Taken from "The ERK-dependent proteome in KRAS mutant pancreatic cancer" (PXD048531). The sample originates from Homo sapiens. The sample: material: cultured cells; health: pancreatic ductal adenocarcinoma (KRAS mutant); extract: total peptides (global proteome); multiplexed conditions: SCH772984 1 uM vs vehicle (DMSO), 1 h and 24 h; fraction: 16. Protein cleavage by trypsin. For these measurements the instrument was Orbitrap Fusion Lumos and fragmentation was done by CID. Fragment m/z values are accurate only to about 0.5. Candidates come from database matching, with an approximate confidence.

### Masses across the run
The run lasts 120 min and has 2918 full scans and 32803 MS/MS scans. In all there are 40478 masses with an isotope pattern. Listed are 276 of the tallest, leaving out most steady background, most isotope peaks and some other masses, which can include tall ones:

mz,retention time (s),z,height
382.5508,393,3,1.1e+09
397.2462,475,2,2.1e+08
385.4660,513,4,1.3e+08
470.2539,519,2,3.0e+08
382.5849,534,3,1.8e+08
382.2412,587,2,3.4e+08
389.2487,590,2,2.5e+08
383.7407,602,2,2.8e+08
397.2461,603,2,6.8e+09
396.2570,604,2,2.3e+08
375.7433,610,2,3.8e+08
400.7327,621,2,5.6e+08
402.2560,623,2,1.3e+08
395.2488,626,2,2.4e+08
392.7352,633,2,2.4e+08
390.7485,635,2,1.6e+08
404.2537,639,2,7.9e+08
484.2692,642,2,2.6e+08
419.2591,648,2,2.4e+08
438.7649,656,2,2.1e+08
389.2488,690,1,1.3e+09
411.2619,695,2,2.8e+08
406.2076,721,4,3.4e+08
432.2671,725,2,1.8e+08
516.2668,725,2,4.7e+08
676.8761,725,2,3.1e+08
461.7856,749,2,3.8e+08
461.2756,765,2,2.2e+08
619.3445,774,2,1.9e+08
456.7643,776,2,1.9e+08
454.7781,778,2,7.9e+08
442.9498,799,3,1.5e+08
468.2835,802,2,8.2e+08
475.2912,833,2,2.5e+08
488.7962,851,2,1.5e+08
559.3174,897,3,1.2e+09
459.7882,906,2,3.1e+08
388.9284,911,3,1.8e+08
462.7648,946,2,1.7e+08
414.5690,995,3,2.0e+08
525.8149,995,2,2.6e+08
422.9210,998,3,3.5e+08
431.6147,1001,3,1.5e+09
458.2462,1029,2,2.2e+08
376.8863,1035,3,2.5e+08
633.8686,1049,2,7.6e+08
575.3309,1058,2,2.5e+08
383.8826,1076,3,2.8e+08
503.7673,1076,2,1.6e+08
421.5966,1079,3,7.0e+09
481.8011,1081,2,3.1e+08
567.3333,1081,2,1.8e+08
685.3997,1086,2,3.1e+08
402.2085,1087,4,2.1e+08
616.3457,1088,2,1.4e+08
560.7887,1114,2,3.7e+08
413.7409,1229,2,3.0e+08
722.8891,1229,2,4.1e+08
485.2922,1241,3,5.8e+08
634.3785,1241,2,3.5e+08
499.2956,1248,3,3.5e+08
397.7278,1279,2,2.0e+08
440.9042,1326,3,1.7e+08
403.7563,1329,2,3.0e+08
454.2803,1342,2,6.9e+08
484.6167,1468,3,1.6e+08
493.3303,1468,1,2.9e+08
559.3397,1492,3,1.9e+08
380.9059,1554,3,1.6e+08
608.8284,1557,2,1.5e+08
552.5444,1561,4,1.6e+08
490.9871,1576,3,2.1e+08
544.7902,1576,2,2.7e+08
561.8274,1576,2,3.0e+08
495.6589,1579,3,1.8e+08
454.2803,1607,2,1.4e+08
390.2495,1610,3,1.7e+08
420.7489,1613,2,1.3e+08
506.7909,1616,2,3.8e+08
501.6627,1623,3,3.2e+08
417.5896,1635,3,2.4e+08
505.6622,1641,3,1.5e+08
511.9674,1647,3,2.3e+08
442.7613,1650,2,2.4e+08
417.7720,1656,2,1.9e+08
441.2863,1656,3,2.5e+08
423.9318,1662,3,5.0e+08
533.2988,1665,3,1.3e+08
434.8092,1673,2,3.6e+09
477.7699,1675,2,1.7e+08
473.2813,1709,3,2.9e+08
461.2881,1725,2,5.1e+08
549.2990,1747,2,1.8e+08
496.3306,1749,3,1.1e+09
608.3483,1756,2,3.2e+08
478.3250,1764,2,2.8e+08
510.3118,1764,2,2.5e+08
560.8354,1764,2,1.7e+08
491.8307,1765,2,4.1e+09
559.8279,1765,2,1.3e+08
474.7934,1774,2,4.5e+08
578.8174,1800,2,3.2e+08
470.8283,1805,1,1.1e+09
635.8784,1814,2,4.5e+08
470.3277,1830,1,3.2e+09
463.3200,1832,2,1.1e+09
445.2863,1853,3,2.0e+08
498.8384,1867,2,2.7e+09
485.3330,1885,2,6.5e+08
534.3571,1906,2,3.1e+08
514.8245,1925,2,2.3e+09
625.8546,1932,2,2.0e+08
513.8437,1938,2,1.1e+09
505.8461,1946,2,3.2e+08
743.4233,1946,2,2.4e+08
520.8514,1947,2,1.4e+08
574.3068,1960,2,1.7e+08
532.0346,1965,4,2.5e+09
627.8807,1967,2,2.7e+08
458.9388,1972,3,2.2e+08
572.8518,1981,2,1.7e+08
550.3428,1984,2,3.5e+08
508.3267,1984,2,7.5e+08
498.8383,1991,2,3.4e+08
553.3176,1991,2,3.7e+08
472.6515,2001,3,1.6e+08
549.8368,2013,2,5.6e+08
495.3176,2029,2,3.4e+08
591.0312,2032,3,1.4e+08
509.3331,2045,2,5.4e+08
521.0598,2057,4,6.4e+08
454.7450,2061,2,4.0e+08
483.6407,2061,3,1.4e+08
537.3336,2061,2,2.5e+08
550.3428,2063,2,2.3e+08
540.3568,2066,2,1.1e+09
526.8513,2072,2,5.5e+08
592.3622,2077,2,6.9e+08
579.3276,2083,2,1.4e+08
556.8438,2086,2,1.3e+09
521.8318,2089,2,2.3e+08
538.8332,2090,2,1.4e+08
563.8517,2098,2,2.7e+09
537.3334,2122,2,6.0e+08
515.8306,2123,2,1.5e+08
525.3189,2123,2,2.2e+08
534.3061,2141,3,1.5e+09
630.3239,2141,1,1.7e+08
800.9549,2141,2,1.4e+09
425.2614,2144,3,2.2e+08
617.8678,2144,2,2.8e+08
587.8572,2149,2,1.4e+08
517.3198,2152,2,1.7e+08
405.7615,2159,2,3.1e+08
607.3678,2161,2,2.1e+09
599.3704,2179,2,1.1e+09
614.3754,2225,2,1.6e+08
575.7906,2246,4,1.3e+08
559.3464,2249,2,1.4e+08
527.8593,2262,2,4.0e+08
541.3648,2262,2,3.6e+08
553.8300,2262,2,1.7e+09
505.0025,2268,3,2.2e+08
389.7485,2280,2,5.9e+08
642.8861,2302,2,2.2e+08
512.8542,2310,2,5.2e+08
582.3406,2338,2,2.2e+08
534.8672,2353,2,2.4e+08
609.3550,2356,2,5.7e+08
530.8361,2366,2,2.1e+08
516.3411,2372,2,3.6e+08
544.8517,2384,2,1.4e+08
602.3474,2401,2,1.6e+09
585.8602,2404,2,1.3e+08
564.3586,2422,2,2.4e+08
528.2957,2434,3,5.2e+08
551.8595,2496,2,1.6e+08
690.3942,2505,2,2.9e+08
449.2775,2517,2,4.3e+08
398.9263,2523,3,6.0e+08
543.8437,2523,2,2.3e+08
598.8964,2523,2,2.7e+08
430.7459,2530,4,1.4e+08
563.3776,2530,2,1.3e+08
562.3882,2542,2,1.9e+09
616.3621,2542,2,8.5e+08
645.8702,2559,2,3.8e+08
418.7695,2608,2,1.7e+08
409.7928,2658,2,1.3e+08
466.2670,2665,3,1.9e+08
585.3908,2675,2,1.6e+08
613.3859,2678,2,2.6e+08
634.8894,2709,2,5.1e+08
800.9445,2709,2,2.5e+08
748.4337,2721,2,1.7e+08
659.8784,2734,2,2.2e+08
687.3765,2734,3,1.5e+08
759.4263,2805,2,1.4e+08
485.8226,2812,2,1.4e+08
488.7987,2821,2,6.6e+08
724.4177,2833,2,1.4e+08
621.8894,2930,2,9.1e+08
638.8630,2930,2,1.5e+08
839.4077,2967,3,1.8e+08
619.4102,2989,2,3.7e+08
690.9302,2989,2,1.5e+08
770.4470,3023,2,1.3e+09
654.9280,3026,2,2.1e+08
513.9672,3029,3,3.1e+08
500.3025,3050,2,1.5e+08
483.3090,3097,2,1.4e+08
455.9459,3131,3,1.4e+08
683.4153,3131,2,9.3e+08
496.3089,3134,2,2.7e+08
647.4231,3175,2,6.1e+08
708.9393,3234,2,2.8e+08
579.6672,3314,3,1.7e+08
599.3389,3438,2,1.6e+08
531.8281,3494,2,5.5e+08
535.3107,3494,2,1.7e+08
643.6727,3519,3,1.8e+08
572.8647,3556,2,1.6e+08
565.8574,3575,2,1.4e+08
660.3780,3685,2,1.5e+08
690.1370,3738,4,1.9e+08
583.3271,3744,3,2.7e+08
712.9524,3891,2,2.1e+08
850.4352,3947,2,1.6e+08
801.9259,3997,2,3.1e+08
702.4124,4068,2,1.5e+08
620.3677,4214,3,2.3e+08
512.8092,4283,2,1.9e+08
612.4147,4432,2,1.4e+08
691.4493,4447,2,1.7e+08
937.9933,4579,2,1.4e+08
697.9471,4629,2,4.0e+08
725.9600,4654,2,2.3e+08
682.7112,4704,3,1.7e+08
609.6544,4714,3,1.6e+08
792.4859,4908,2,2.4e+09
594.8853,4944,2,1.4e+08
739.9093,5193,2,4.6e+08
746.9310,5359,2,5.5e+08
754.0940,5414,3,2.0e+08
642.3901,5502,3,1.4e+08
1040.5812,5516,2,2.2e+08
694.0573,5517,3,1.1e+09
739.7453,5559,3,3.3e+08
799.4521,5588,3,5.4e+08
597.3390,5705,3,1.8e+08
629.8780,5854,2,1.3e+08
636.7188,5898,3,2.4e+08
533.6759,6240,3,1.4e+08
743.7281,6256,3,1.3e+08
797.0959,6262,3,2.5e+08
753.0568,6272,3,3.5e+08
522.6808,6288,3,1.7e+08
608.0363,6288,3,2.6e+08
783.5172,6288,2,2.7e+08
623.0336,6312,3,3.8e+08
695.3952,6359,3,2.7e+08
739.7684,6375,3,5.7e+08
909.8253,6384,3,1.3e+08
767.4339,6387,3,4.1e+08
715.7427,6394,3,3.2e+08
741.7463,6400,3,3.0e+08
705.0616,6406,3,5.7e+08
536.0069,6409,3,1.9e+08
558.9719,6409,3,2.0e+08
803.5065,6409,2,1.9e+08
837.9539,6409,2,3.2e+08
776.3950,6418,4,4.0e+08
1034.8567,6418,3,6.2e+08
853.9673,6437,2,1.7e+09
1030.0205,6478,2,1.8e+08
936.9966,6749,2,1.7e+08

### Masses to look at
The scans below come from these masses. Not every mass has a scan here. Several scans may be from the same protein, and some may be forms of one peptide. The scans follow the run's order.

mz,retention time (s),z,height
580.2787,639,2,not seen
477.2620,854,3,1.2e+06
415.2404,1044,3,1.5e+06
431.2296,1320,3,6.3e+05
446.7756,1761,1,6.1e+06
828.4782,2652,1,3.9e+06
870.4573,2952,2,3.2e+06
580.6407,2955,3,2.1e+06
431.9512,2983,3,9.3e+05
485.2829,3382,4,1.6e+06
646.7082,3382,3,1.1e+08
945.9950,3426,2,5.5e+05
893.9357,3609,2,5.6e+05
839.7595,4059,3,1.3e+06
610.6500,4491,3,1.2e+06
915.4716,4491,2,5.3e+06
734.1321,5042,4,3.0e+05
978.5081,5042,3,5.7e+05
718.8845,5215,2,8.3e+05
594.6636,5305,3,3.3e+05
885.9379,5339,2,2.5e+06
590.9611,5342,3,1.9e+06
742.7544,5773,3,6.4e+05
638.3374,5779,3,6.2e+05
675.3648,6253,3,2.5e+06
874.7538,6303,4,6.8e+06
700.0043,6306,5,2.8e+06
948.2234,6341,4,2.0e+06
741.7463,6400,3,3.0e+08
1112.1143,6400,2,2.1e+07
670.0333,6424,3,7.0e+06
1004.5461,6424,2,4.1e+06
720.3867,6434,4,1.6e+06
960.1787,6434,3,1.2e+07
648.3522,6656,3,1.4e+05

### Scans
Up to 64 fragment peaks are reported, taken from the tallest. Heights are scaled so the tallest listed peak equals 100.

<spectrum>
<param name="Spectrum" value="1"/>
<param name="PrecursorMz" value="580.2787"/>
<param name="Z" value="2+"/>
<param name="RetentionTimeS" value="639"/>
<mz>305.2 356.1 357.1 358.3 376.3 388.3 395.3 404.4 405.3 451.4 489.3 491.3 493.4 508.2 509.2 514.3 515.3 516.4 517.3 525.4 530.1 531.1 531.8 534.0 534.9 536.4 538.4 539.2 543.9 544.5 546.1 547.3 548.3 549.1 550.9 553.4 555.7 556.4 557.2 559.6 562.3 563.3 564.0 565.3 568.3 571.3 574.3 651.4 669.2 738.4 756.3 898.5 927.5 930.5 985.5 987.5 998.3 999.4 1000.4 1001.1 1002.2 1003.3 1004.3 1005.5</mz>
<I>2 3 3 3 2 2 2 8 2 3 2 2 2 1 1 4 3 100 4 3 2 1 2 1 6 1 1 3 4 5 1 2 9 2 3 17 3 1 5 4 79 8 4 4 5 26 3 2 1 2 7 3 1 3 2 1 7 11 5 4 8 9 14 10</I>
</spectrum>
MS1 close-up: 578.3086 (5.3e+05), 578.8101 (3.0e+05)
Fragment assignments:
404.4	b1
405.3	b1 iso1
571.3	prec-H2O^2
651.4	b3
756.3	y6
898.5	b5
985.5	b6
First choice: [+304.2071]-VSC[+57.0215]SC[+57.0215]SR, probability 90%
Protein: Mediator of RNA polymerase II transcription subunit 13-like (MED13L, Q71F56)

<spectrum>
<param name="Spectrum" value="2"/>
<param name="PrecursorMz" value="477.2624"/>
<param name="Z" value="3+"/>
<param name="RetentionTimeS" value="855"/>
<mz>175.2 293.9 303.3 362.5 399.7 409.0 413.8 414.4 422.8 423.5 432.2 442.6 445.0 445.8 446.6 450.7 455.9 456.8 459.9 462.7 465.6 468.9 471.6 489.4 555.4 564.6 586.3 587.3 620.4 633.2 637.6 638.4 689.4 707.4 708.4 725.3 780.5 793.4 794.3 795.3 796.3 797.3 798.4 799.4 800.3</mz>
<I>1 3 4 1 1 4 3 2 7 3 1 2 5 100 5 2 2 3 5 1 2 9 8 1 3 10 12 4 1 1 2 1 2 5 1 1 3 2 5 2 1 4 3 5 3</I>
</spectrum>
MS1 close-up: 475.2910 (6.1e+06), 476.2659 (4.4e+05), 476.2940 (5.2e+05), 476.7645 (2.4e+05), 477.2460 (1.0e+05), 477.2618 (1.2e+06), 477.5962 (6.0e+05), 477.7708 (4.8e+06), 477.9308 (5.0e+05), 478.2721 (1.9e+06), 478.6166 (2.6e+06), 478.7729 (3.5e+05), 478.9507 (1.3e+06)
Fragment assignments:
293.9	y5^2
303.3	y2
422.8	b5^2
564.6	b8^2
586.3	y5
587.3	y5 iso1
689.4	b4-H2O
707.4	b4
708.4	b4 iso1
First choice: [+304.2071]-LTTSHPGEQR, probability 99%
Protein: LisH domain-containing protein ARMC9 (ARMC9, Q7Z3E5)

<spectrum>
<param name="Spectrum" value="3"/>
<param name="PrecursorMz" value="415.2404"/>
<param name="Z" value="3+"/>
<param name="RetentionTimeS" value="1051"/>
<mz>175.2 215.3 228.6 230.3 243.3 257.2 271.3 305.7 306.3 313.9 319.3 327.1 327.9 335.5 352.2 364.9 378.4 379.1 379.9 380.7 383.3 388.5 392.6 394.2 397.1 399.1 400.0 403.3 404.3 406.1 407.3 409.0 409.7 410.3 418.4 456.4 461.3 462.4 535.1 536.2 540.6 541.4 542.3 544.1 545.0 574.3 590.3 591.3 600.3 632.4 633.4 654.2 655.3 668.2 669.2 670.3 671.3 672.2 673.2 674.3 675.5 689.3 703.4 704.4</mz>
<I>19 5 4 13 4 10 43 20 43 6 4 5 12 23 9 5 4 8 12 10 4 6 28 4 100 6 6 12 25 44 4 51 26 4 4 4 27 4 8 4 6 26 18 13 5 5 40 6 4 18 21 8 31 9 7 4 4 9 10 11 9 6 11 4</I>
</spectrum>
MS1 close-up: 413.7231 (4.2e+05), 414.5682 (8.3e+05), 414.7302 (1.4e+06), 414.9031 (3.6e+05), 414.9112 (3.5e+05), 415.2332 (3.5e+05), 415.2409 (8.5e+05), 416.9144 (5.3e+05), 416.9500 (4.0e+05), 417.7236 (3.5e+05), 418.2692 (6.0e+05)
Fragment assignments:
175.2	y1
271.3	b2^2
327.9	b3^2
352.2	y6^2
392.6	b4^2
404.3	y3 or b1
461.3	y4
462.4	y4 iso1
541.4	b2
590.3	y5
591.3	y5 iso1
703.4	y6
704.4	y6 iso1
First choice: [+304.2071]-VHLEGTQR, probability 90%
Protein: Interferon regulatory factor 7 (IRF7, Q92985)

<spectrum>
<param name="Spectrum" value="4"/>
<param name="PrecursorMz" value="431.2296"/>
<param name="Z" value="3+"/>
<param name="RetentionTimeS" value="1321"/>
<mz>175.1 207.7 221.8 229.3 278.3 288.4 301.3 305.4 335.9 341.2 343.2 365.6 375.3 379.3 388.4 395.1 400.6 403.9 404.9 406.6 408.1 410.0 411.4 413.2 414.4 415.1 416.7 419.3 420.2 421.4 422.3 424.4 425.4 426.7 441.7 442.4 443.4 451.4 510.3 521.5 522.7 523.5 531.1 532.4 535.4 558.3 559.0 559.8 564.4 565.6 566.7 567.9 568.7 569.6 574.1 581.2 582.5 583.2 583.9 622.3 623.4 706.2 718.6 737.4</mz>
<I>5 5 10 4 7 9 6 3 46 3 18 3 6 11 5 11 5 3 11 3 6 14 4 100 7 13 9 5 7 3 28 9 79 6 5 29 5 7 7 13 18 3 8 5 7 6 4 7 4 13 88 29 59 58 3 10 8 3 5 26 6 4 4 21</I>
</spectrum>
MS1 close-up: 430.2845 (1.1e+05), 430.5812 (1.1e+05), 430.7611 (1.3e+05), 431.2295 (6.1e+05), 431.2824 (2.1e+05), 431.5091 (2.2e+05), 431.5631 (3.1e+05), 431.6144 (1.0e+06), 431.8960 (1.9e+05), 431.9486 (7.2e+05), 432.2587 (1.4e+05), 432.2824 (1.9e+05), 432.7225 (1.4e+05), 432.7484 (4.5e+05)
Fragment assignments:
175.1	y1
221.8	b1^2
335.9	b3^2
375.3	y3
379.3	b4^2
425.4	prec-H2O^3
442.4	b1
443.4	b1 iso1
535.4	y4
622.3	y5
623.4	y5 iso1
737.4	y6
First choice: [+304.2071]-HLDSC[+57.0215]LSR, probability 95%
Protein: E3 ubiquitin-protein ligase RAD18 (RAD18, Q9NS91)

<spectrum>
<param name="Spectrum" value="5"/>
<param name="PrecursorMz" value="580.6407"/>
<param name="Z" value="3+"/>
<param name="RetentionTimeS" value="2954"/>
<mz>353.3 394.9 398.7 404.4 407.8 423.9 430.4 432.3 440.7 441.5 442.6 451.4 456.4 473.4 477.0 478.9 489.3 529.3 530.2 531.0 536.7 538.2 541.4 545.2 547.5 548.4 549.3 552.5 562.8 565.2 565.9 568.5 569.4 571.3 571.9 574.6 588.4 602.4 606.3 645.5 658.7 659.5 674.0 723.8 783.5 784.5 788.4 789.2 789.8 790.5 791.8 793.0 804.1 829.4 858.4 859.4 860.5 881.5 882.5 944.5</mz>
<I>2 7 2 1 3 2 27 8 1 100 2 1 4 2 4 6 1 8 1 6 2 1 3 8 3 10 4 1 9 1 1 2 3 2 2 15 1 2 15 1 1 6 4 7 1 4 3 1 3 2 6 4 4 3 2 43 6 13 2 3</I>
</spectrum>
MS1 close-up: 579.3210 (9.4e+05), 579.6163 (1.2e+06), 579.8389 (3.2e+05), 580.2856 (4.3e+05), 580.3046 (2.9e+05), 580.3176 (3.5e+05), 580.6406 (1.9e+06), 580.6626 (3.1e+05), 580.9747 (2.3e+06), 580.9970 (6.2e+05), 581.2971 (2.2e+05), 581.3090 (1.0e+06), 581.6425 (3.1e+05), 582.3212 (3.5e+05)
Fragment assignments:
430.4	b6^2
441.5	y8^2
477.0	y9^2
478.9	b7^2
529.3	y4
530.2	y4 iso1
541.4	y10^2
602.4	b3
606.3	b10^2
659.5	b4
784.5	y7
788.4	b5
859.4	b6
860.5	b6 iso1
881.5	y8
882.5	y8 iso1
First choice: [+304.2071]-SPLGEAPPGTPPC[+57.0215]R, probability 99%
Protein: Zinc finger protein 428 (ZNF428, Q96B54)

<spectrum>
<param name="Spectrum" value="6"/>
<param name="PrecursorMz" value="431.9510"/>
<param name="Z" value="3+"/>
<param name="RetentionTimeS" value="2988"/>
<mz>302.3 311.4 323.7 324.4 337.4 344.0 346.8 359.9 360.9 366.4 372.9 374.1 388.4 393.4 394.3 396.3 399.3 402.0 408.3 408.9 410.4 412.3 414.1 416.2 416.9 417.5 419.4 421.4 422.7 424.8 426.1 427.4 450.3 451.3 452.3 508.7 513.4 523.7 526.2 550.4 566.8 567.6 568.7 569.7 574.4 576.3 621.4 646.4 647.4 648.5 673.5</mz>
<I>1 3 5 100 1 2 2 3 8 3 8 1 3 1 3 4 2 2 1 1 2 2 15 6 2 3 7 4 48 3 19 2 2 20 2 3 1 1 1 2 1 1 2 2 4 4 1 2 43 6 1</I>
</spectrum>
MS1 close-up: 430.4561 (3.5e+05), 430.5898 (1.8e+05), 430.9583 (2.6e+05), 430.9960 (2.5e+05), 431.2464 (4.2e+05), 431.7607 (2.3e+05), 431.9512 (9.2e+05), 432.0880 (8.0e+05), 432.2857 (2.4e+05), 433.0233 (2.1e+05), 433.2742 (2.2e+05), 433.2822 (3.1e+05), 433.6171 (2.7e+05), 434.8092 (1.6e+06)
Fragment assignments:
324.4	b4^2
359.9	y4^2
372.9	b5^2
422.7	b6^2
426.1	prec-H2O^3
451.3	y1
452.3	y1 iso1
550.4	y2
576.3	b3
647.4	y3 or b4
First choice: [+304.2071]-ASLAPVK[+304.2071], probability 80%; else [+304.2071]-LSAAPVK[+304.2071], probability 5%; else another sequence or form, probability 15%
More than one sequence is compatible with the scan.
Protein: LisH domain-containing protein ARMC9 (ARMC9, Q7Z3E5), if the peptide is right

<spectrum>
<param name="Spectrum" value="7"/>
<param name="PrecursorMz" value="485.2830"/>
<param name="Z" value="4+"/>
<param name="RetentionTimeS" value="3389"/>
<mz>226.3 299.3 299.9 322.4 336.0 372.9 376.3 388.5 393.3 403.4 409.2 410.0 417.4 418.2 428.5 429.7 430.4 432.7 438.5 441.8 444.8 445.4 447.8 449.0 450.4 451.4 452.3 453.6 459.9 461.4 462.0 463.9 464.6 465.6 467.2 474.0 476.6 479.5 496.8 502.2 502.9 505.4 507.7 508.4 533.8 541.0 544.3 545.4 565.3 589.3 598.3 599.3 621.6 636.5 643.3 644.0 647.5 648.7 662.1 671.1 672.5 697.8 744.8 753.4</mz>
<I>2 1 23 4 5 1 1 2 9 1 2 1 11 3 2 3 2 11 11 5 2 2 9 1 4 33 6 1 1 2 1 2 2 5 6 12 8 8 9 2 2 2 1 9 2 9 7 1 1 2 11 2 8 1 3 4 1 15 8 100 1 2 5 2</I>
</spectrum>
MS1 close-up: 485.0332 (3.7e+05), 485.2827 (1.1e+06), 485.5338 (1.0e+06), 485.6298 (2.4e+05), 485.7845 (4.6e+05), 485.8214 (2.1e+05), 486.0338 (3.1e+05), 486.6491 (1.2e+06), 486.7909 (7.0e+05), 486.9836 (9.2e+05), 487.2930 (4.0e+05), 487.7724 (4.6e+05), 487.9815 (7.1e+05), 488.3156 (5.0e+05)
Fragment assignments:
226.3	y1^2
299.9	y2^2
432.7	y8^3
451.4	y1
452.3	y1 iso1
541.0	b8^2
544.3	b3
545.4	b3 iso1
598.3	y2 or y7^2
643.3	b4
648.7	y8^2
671.1	b10^2
697.8	y9^2
First choice: [+304.2071]-APAVTQHAPYFK[+304.2071], probability 99%
Protein: Thioredoxin-dependent peroxide reductase, mitochondrial (PRDX3, P30048)

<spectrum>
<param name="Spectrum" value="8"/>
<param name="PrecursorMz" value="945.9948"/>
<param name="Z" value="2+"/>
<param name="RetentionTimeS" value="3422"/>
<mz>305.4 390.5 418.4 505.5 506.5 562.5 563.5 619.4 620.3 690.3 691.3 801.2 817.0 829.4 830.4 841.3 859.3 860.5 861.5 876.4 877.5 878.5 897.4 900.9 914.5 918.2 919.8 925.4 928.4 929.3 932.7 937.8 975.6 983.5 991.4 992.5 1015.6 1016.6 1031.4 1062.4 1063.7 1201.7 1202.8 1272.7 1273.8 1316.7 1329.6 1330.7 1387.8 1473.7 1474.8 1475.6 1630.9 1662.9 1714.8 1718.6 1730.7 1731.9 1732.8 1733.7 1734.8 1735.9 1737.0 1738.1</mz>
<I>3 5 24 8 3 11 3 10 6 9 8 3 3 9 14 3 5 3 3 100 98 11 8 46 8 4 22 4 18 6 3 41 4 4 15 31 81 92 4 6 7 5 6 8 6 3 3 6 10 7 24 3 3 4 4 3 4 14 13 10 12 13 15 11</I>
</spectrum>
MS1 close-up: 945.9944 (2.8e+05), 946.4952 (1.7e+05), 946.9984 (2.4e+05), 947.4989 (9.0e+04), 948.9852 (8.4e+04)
Fragment assignments:
390.5	a1
418.4	b1
505.5	b2
506.5	b2 iso1
562.5	b3
563.5	b3 iso1
619.4	b4
690.3	y6
829.4	b6
876.4	y8
991.4	y9
1015.6	b8
1062.4	y10
1201.7	b10
1272.7	y12
1273.8	y12 iso1
1329.6	y13
1473.7	y15
First choice: [+304.2071]-LSGGPLAN[+0.9840]GENSNLSR, probability 99%
Protein: Zinc finger protein 318 (ZNF318, Q5VUA4)

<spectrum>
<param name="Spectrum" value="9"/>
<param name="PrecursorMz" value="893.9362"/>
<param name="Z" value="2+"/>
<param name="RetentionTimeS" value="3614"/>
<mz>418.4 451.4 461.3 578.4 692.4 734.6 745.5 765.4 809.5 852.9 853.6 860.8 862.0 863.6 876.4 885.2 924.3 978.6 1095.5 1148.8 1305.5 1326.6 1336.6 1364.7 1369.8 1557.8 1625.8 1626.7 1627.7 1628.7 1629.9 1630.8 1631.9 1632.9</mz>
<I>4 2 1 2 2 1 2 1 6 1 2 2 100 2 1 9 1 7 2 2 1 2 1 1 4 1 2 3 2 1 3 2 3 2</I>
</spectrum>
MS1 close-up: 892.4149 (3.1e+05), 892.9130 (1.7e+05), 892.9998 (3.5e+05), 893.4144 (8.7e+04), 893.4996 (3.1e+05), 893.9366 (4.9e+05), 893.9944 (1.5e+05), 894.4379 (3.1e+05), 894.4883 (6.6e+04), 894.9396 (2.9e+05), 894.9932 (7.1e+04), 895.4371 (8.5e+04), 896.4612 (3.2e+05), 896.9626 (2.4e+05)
Fragment assignments:
418.4	b1
578.4	b2
734.6	b4
809.5	y7
863.6	b5
885.2	prec-H2O^2
978.6	b6
1148.8	b8
1369.8	y12
First choice: [+304.2071]-IC[+57.0215]GVEDAVSEM[+15.9949]TR, probability 99%
Protein: Phosphoserine phosphatase (PSPH, P78330)

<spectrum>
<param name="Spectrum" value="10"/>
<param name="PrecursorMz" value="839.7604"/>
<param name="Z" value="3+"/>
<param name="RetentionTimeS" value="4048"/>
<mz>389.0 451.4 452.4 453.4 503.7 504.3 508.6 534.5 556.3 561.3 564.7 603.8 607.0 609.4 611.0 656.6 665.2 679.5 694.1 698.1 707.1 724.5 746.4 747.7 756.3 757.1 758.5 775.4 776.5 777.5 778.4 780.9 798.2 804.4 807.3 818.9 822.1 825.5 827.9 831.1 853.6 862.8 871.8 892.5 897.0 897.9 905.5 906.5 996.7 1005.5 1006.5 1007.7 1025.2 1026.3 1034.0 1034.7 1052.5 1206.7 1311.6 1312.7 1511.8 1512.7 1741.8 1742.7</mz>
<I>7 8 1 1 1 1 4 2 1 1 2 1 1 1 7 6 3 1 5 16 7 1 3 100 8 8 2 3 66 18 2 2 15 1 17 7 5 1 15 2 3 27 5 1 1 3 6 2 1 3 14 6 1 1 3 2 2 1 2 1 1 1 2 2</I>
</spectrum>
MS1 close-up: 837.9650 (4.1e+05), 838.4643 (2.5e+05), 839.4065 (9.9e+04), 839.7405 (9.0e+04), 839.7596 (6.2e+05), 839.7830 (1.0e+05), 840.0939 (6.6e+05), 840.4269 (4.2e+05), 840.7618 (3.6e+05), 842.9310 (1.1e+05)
Fragment assignments:
389.0	y4^2
451.4	y1
452.4	y1 iso1
534.5	b2
656.6	b8^2
698.1	b9-H2O^2
707.1	b9^2
747.7	b10-H2O^2
756.3	b10^2
776.5	y4
777.5	y4 iso1
798.2	b11-H2O^2
807.3	b11^2
862.8	b12-H2O^2 or b12-NH3^2
905.5	y5
906.5	y5 iso1
1006.5	y6
1034.0	b15^2
1206.7	y8
1311.6	b8
1312.7	b8 iso1
1741.8	b12
First choice: [+304.2071]-TQC[+57.0215]PTC[+57.0215]C[+57.0215]VTVTEPDLK[+304.2071], probability 99%
Protein: E3 ubiquitin-protein ligase RAD18 (RAD18, Q9NS91)

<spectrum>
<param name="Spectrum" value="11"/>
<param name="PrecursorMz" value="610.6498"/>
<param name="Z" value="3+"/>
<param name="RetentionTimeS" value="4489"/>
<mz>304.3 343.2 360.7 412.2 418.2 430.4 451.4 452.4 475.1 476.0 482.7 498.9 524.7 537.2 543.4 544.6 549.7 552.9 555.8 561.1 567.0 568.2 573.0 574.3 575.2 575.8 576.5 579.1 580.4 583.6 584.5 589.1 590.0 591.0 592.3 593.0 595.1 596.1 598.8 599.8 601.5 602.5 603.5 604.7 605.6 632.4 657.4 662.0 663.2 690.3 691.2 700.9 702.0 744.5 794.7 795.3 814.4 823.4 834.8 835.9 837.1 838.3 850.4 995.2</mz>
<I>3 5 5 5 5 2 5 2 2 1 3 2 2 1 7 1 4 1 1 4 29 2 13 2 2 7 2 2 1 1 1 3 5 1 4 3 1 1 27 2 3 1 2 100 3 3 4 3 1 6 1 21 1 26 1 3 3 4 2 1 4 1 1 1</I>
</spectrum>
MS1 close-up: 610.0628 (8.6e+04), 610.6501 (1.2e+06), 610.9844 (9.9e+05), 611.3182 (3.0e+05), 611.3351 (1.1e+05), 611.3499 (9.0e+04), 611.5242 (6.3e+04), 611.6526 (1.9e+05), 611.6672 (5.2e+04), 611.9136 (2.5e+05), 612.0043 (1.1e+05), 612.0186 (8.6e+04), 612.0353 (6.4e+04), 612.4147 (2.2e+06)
Fragment assignments:
343.2	b4
412.2	b5-H2O
451.4	y1
452.4	y1 iso1
567.0	y6-H2O^2 or y12-H2O^3
573.0	y12^3
575.8	y6^2
604.7	prec-H2O^3
657.4	y7^2
690.3	b12^2
700.9	y8^2
744.5	y9^2
823.4	y11^2
First choice: [+42.0106]-AAGTSSYWEDLRK[+304.2071], probability 99%
Protein: Golgi SNAP receptor complex member 1 (GOSR1, O95249)

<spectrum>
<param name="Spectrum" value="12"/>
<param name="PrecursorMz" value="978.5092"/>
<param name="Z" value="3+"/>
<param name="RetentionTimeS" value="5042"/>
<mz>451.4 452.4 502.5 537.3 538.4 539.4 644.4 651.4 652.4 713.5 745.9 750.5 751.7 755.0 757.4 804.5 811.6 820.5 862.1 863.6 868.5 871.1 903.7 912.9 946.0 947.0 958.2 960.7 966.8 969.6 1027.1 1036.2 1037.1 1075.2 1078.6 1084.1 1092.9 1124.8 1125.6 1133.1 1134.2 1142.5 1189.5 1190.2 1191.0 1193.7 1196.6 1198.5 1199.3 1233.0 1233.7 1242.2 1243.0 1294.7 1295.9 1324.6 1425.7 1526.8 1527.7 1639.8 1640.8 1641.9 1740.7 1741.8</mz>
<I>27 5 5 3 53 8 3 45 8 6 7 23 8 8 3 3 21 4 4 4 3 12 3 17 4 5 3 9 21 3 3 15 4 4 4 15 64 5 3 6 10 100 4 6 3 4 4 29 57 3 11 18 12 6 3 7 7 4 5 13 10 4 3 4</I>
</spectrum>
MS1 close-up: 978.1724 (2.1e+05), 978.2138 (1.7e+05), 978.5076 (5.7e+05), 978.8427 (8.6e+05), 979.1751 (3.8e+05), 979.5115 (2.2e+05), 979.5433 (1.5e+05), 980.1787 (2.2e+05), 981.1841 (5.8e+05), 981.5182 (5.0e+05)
Fragment assignments:
451.4	y1
452.4	y1 iso1
538.4	y2
539.4	y2 iso1
651.4	y3 or b3
713.5	b10^2
750.5	y4
751.7	y4 iso1
755.0	y11^2 or b11-H2O^2
811.6	b12-H2O^2
820.5	b12^2
862.1	b13-H2O^2
863.6	y5
871.1	b13^2
912.9	b14-H2O^2 or b14-NH3^2
960.7	y6-H2O or y15-H2O^2
1027.1	b16-H2O^2
1036.2	b16^2
1092.9	b17^2 or y7
1142.5	y18^2 or b18^2
1193.7	y8
1196.6	b8
1198.5	b19^2
1242.2	b20^2
1294.7	y9
1295.9	y9 iso1
1324.6	b9
1425.7	b10
1526.8	b11
1527.7	b11 iso1
1639.8	b12
1640.8	b12 iso1
1740.7	b13
First choice: [+304.2071]-ADC[+57.0215]PTM[+15.9949]EAQTTLTTNDIVISK[+304.2071], probability 99%
Protein: Protein Red (IK, Q13123)

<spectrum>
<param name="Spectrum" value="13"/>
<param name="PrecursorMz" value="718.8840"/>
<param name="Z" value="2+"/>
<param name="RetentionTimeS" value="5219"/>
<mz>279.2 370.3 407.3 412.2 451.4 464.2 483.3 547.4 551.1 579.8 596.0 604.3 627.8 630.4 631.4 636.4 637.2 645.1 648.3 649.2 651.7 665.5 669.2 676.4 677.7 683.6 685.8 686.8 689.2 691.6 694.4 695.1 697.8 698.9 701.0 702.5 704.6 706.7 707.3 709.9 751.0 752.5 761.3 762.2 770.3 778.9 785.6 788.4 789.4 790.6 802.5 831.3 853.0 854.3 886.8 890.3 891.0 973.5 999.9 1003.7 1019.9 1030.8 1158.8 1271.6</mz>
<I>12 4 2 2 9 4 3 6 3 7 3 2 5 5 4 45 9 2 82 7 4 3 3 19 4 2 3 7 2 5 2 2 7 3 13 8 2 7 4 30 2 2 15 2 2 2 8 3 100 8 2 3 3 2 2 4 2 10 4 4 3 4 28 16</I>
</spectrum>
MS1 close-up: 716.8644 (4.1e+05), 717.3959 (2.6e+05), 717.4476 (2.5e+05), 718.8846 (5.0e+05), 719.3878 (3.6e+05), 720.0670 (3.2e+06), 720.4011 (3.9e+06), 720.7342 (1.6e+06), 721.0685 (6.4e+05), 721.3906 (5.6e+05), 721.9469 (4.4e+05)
Fragment assignments:
279.2	y2
407.3	y3
464.2	y4
547.4	b2
630.4	y6-H2O
648.3	y6
649.2	y6 iso1
676.4	b3
709.9	prec-H2O^2
761.3	y7
762.2	y7 iso1
789.4	b4
790.6	b4 iso1
890.3	y8
973.5	b6
1003.7	y9
1030.8	b7
1158.8	b8
1271.6	b9
First choice: [+304.2071]-EIELPSGQLM[+15.9949], probability 99%
Protein: RNA cytidine acetyltransferase (NAT10, Q9H0A0)

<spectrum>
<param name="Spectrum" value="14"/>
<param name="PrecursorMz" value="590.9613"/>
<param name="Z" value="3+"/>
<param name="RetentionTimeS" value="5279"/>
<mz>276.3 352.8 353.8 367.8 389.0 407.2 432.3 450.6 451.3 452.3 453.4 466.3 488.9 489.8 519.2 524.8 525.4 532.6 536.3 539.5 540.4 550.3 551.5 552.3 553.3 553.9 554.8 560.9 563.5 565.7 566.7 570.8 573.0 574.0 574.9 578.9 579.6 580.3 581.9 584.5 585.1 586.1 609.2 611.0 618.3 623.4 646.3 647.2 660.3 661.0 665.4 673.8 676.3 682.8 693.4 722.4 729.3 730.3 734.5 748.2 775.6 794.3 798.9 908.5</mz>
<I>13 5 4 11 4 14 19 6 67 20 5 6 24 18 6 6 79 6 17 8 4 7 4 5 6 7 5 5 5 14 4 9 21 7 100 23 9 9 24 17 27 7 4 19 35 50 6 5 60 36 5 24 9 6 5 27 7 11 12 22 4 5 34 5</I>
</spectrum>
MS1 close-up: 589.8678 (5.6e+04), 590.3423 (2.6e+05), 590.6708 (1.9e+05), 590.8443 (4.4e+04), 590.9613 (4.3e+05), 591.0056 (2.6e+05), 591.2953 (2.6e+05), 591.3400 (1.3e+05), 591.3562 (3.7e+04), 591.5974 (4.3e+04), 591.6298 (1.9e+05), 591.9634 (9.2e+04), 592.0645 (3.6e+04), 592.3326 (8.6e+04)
Fragment assignments:
276.3	y2
407.2	y3
525.4	b7^2
536.3	y4
574.9	b8^2
585.1	prec-H2O^3
618.3	b9^2
623.4	y5
722.4	y6
734.5	b4
798.9	b12^2
908.5	y8
First choice: [+304.2071]-IC[+57.0215]GVEDAVSEMTR, probability 90%
Protein: Phosphoserine phosphatase (PSPH, P78330)

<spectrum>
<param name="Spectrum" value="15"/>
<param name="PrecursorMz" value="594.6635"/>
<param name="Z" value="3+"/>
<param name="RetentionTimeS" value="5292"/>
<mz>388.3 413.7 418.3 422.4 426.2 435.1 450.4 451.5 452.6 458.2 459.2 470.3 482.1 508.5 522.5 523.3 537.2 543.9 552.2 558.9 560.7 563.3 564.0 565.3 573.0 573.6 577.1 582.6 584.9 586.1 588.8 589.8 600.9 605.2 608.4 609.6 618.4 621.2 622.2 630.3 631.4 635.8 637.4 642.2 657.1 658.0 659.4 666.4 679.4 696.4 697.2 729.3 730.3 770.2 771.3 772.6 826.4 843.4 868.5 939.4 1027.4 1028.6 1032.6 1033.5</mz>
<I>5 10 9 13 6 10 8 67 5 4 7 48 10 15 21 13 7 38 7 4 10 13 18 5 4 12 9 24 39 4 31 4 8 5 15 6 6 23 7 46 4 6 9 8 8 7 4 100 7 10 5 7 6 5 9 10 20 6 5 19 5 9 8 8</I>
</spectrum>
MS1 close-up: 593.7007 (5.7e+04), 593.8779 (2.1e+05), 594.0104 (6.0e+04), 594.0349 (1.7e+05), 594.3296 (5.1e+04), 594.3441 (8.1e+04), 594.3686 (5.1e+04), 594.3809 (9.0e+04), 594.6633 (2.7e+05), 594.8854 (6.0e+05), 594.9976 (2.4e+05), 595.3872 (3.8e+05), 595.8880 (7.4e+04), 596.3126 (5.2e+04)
Fragment assignments:
422.4	y4^2
435.1	b5^2
451.5	y1
452.6	y1 iso1
470.3	b6^2
543.9	b7^2
582.6	y2
588.8	prec-H2O^3
600.9	b8^2
618.4	b3
666.4	b9^2
696.4	y3
697.2	y3 iso1
843.4	y4
868.5	b5
939.4	b6
First choice: [+304.2071]-ALESYAFNMK[+304.2071], probability 99%
Protein: Heat shock 70 kDa protein 1A (HSPA1A, P0DMV8) (or a close relative)

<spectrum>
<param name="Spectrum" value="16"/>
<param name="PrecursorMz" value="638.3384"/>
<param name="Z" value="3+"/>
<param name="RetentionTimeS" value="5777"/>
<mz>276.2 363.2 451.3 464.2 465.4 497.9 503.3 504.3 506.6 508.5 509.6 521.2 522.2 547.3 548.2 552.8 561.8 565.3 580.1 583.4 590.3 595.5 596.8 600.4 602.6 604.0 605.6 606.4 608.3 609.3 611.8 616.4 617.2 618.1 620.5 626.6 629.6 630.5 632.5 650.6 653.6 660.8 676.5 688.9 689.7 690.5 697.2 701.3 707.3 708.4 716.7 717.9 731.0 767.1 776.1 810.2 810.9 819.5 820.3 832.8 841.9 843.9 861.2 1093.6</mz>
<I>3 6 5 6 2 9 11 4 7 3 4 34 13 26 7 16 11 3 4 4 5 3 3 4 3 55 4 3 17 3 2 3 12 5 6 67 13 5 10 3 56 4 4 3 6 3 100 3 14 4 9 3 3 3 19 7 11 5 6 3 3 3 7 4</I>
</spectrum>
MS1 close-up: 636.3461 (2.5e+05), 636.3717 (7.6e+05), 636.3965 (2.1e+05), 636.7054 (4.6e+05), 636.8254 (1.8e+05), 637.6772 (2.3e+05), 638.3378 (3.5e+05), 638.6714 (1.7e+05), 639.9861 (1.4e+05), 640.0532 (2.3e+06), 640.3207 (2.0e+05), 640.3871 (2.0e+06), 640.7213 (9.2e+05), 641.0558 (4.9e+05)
Fragment assignments:
276.2	y2
363.2	y3
464.2	y4
465.4	y4 iso1
497.9	b5^2
503.3	y5-H2O
504.3	y5-H2O iso1
521.2	y5
522.2	y5 iso1
547.3	b6^2
590.3	y6-H2O
604.0	b7^2
608.3	y6
609.3	y6 iso1
632.5	prec-H2O^3
653.6	b8^2
697.2	b9^2
707.3	y7
708.4	y7 iso1
716.7	b10-H2O^2
776.1	b11^2
820.3	y8
1093.6	b6
First choice: [+304.2071]-YTDYFVIVSGTSTR, probability 90%
Protein: Mitochondrial assembly of ribosomal large subunit protein 1 (MALSU1, Q96EH3)

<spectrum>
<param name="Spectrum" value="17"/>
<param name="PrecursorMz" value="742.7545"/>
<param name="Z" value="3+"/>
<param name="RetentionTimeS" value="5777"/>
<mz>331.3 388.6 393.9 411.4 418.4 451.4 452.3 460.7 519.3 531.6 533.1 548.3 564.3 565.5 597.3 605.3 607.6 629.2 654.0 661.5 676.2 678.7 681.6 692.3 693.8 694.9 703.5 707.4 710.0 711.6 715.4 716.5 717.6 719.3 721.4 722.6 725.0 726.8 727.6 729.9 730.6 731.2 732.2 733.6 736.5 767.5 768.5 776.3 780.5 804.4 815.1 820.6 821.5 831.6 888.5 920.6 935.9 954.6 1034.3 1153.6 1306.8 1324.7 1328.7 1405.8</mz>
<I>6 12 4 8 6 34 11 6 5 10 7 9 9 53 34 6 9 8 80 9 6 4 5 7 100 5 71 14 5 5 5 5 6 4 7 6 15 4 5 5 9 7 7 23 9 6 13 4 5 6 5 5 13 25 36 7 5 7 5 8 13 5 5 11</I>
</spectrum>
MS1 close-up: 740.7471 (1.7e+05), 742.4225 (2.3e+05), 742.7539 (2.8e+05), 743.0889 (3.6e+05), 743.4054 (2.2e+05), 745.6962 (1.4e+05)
Fragment assignments:
411.4	y4^2
451.4	y1
452.3	y1 iso1
519.3	b2
533.1	b7^2
548.3	y2-NH3
565.5	y2
597.3	b8^2
654.0	b9^2
693.8	y3 or b4
703.5	b10^2
821.5	y4
831.6	b12^2
888.5	b13^2
920.6	y5
1306.8	b9
1405.8	b10
First choice: [+304.2071]-TISSLEEEIVQQNK[+304.2071], probability 99%
Protein: Centrosomal protein of 290 kDa (CEP290, O15078)

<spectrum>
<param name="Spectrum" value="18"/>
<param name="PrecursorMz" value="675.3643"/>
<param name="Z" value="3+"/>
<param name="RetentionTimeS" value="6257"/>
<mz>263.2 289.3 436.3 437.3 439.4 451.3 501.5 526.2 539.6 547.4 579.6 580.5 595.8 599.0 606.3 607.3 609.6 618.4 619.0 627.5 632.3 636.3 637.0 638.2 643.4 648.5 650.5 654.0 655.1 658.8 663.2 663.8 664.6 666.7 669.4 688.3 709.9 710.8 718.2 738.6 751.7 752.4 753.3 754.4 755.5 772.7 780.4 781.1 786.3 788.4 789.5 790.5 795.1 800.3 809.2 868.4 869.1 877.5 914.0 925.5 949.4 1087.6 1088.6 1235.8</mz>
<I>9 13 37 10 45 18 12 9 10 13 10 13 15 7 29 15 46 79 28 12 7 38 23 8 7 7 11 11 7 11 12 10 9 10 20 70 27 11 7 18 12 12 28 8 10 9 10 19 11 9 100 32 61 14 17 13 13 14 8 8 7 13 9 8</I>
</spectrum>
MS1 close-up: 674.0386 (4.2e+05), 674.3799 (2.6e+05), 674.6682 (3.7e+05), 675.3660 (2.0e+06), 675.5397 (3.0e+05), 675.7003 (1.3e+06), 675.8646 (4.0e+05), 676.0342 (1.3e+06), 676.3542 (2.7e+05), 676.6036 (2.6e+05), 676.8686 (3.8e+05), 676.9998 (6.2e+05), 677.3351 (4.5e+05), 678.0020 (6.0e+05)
Fragment assignments:
289.3	y2
436.3	y3
437.3	y3 iso1
526.2	y9^2
547.4	b2
606.3	y5
607.3	y5 iso1
618.4	y11^2
627.5	b9-H2O^2
636.3	b9^2
648.5	a3
669.4	prec-H2O^3
709.9	b10^2
738.6	b11^2
753.3	y6
754.4	y6 iso1
789.5	b4
790.5	b4 iso1
795.1	b12^2
868.4	b13^2 or b5-H2O
925.5	b14^2
First choice: [+304.2071]-EIELPSGQLM[+15.9949]GLFNR, probability 99%
Protein: RNA cytidine acetyltransferase (NAT10, Q9H0A0)

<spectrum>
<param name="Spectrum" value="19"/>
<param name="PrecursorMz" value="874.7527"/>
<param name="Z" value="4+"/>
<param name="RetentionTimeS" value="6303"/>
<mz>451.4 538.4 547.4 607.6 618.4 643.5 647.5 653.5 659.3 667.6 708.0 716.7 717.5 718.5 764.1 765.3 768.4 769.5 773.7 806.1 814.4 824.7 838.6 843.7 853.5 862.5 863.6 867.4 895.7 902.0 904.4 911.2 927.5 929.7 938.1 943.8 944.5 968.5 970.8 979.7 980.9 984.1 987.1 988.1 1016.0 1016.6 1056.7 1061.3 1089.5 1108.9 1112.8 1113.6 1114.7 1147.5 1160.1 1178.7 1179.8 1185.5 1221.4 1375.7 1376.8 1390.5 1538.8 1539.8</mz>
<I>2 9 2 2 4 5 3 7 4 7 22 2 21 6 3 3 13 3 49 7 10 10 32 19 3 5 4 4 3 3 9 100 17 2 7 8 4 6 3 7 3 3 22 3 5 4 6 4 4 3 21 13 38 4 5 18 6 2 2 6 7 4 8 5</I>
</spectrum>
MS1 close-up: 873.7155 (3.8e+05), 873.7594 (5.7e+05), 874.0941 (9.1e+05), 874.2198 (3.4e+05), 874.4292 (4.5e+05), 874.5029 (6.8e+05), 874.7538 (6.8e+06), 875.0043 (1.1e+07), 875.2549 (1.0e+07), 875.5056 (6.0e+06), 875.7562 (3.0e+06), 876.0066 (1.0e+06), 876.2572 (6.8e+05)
Fragment assignments:
451.4	y1
538.4	y2
547.4	b2
618.4	b3
708.0	y13^3
717.5	b4
718.5	b4 iso1
768.4	y4
769.5	y4 iso1
773.7	b15^3
814.4	y16^3 or b5
838.6	b12^2
843.7	b17^3
862.5	y10^2
867.4	y5
911.2	y11^2
927.5	y19^3 or b6
968.5	y6
979.7	y12^2
987.1	b21^3
1056.7	b7
1061.3	y13^2
1178.7	y8
1179.8	y8 iso1
1375.7	b10
1390.5	y19^2
1538.8	b11
First choice: [+304.2071]-LEAVPLEFGDYHPLK[+304.2071]PITVTESK[+304.2071], probability 99%
Protein: VPS35 endosomal protein-sorting factor-like (VPS35L, Q7Z3J2)

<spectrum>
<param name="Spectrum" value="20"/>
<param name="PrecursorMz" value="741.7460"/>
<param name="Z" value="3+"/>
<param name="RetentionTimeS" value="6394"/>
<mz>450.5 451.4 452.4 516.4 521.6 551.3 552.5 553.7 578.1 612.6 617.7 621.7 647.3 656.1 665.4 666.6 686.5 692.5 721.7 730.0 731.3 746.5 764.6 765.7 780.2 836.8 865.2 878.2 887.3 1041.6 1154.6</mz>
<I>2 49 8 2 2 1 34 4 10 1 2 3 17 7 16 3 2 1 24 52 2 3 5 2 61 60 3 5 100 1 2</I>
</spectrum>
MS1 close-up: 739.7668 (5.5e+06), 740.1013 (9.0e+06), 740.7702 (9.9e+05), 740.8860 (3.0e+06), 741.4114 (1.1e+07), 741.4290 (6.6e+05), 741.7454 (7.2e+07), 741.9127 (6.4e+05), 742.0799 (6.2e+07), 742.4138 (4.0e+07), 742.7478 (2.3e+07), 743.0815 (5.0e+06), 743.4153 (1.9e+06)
Fragment assignments:
451.4	y1
452.4	y1 iso1
552.5	y2
553.7	y2 iso1
578.1	b7^2
621.7	b8^2
647.3	y9-H2O^2
656.1	b9-H2O^2
686.5	b3
746.5	y4-H2O
764.6	y4
765.7	y4 iso1
780.2	b11^2
836.8	b12^2
878.2	b13-H2O^2
887.3	b13^2
1154.6	b7
First choice: [+304.2071]-AFYPEEISSMVLTK[+304.2071], probability 99%
Protein: Heat shock 70 kDa protein 1A (HSPA1A, P0DMV8) (or a close relative)

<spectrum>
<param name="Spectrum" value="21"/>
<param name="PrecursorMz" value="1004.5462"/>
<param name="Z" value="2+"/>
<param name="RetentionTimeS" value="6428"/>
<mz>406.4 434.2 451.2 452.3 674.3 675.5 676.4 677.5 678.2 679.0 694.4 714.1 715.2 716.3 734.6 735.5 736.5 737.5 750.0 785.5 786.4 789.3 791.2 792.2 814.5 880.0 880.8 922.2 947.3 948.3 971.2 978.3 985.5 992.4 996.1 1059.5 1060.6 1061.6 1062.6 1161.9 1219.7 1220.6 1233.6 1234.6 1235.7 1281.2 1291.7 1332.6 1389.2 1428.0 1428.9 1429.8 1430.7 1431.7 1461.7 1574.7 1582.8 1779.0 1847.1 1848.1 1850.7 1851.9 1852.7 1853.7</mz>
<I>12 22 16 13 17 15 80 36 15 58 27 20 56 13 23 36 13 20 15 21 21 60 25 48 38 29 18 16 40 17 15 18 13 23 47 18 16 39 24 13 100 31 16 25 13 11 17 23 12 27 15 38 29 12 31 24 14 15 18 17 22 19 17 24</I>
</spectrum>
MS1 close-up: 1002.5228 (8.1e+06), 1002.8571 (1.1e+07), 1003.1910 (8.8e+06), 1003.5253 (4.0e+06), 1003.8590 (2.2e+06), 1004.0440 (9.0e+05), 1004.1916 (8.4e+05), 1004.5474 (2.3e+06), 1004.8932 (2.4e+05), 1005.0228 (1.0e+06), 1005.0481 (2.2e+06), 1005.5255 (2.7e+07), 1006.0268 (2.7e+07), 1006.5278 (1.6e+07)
Relative to scan 13, this peptide measures about 571.32 Da heavier. Shared peaks include scan 13's b3 and b4. Shifted by that mass: scan 13's y3 to 978.3 (y8 here), y6 to 1219.7 (y11 here), y7 to 1332.6 (y12 here), y8 to 1461.7 (y13 here), y9 to 1574.7 (y14 here).
Fragment assignments:
434.2	b1
676.4	b3
677.5	b3 iso1
789.3	b4
978.3	y8
1219.7	y11
1220.6	y11 iso1
1332.6	y12
1461.7	y13
1574.7	y14
First choice: [+304.2071]-EIELPSGQLMGLFNR, probability 90%
Protein: RNA cytidine acetyltransferase (NAT10, Q9H0A0)

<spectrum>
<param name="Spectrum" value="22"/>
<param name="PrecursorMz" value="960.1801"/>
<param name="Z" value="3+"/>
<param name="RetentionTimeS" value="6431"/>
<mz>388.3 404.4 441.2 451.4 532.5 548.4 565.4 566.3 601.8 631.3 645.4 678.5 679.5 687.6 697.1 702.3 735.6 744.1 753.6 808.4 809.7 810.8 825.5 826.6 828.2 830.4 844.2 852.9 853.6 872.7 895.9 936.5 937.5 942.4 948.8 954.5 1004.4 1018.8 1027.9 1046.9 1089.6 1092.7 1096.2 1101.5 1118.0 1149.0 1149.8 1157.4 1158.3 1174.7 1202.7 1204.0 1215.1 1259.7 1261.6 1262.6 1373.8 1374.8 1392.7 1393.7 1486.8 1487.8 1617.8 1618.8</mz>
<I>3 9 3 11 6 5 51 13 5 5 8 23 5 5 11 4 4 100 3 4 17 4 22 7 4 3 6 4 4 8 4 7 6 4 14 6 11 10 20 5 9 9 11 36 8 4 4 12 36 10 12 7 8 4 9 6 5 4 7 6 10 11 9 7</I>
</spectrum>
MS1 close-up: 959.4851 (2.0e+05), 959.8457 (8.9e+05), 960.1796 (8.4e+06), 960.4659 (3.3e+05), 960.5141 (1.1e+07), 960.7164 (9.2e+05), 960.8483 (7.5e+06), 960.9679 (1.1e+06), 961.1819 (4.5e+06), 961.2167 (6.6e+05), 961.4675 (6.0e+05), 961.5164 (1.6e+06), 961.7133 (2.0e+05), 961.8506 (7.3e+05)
Fragment assignments:
404.4	b1
451.4	y1
532.5	b2
548.4	y2-NH3
565.4	y2
566.3	y2 iso1
631.3	y8^2
645.4	b3
678.5	y3
679.5	y3 iso1
687.6	b11^2
697.1	y9^2
702.3	b4
744.1	b12^2
753.6	y10^2
809.7	b13^2
825.5	y4
826.6	y4 iso1
852.9	b14^2
936.5	y5-H2O
954.5	y5
1027.9	b17^2
1089.6	b8
1101.5	b18^2
1157.4	b19^2
1174.7	y7
1202.7	b9
1259.7	b10
1261.6	y8
1262.6	y8 iso1
1373.8	b11
1374.8	b11 iso1
1392.7	y9
1393.7	y9 iso1
1486.8	b12
1487.8	y10-H2O
1617.8	b13
1618.8	b13 iso1
First choice: [+304.2071]-VQLGGSDQLGNIMSGYEFINK[+304.2071], probability 99%
Protein: Tyrosine--tRNA ligase, mitochondrial (YARS2, Q9Y2Z4)

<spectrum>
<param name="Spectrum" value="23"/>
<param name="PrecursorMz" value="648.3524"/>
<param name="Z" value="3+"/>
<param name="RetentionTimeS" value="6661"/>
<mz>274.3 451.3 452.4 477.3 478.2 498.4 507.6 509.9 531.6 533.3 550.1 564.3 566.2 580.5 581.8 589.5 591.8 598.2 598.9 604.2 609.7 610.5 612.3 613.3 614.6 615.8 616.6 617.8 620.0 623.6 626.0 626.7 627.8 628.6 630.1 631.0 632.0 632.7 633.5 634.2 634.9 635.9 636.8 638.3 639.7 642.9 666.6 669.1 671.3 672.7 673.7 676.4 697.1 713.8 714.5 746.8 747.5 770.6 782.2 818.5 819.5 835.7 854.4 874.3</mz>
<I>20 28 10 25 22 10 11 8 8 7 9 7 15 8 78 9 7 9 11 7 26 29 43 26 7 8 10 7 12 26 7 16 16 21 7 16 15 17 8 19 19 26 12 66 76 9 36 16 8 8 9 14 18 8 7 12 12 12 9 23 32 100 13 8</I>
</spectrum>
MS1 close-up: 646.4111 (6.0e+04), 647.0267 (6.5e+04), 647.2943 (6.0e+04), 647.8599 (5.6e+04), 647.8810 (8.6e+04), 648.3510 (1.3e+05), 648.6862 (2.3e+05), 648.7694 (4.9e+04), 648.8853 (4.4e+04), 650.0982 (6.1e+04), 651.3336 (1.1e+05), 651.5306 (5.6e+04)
Fragment assignments: no assignments
First choice: no confident match

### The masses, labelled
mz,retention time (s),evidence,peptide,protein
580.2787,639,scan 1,[+304.2071]-VSC[+57.0215]SC[+57.0215]SR,MED13L
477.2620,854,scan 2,[+304.2071]-LTTSHPGEQR,ARMC9
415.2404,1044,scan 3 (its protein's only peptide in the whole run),[+304.2071]-VHLEGTQR,IRF7 (rests on one peptide)
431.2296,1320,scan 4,[+304.2071]-HLDSC[+57.0215]LSR,RAD18
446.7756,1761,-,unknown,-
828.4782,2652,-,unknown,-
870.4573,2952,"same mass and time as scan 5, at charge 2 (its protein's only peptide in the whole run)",[+304.2071]-SPLGEAPPGTPPC[+57.0215]R,ZNF428 (rests on one peptide)
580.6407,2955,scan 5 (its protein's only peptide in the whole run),[+304.2071]-SPLGEAPPGTPPC[+57.0215]R,ZNF428 (rests on one peptide)
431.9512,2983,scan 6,[+304.2071]-ASLAPVK[+304.2071] (uncertain),"ARMC9, if the peptide is right"
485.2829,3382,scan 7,[+304.2071]-APAVTQHAPYFK[+304.2071],PRDX3
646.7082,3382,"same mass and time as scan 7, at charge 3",[+304.2071]-APAVTQHAPYFK[+304.2071],PRDX3
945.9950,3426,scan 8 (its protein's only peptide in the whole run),[+304.2071]-LSGGPLAN[+0.9840]GENSNLSR,ZNF318 (rests on one peptide)
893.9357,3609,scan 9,[+304.2071]-IC[+57.0215]GVEDAVSEM[+15.9949]TR,PSPH
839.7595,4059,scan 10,[+304.2071]-TQC[+57.0215]PTC[+57.0215]C[+57.0215]VTVTEPDLK[+304.2071],RAD18
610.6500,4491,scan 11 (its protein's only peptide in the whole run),[+42.0106]-AAGTSSYWEDLRK[+304.2071],GOSR1 (rests on one peptide)
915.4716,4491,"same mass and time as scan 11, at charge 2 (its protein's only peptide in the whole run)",[+42.0106]-AAGTSSYWEDLRK[+304.2071],GOSR1 (rests on one peptide)
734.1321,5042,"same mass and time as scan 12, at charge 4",[+304.2071]-ADC[+57.0215]PTM[+15.9949]EAQTTLTTNDIVISK[+304.2071],IK
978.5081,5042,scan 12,[+304.2071]-ADC[+57.0215]PTM[+15.9949]EAQTTLTTNDIVISK[+304.2071],IK
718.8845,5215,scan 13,[+304.2071]-EIELPSGQLM[+15.9949],NAT10
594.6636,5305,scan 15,[+304.2071]-ALESYAFNMK[+304.2071],HSPA1A (or a close relative)
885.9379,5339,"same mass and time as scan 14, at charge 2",[+304.2071]-IC[+57.0215]GVEDAVSEMTR,PSPH
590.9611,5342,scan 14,[+304.2071]-IC[+57.0215]GVEDAVSEMTR,PSPH
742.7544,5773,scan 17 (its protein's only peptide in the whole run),[+304.2071]-TISSLEEEIVQQNK[+304.2071],CEP290 (rests on one peptide)
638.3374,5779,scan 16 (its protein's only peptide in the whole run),[+304.2071]-YTDYFVIVSGTSTR,MALSU1 (rests on one peptide)
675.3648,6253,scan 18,[+304.2071]-EIELPSGQLM[+15.9949]GLFNR,NAT10
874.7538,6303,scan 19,[+304.2071]-LEAVPLEFGDYHPLK[+304.2071]PITVTESK[+304.2071],VPS35L
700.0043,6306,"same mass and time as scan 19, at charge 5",[+304.2071]-LEAVPLEFGDYHPLK[+304.2071]PITVTESK[+304.2071],VPS35L
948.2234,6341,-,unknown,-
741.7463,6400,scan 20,[+304.2071]-AFYPEEISSMVLTK[+304.2071],HSPA1A (or a close relative)
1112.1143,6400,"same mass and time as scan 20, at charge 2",[+304.2071]-AFYPEEISSMVLTK[+304.2071],HSPA1A (or a close relative)
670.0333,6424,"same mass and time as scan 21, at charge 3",[+304.2071]-EIELPSGQLMGLFNR,NAT10
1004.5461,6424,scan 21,[+304.2071]-EIELPSGQLMGLFNR,NAT10
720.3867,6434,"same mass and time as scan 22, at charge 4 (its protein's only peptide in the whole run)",[+304.2071]-VQLGGSDQLGNIMSGYEFINK[+304.2071],YARS2 (rests on one peptide)
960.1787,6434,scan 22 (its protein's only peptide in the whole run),[+304.2071]-VQLGGSDQLGNIMSGYEFINK[+304.2071],YARS2 (rests on one peptide)
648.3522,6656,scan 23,unknown,-

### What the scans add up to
- Scans 4 and 10: 2 peptides of E3 ubiquitin-protein ligase RAD18 (RAD18, Q9NS91). These scans cover residues 58-73 and 219-226 of its 495 residues.
- Scans 13, 18 and 21: 2 peptides of RNA cytidine acetyltransferase (NAT10, Q9H0A0). These scans cover residues 883-897 of its 1025 residues.
- Scans 15 and 20: 2 peptides of Heat shock 70 kDa protein 1A (HSPA1A, P0DMV8). These scans cover residues 113-126 and 541-550 of its 641 residues. Each could also come from a close relative.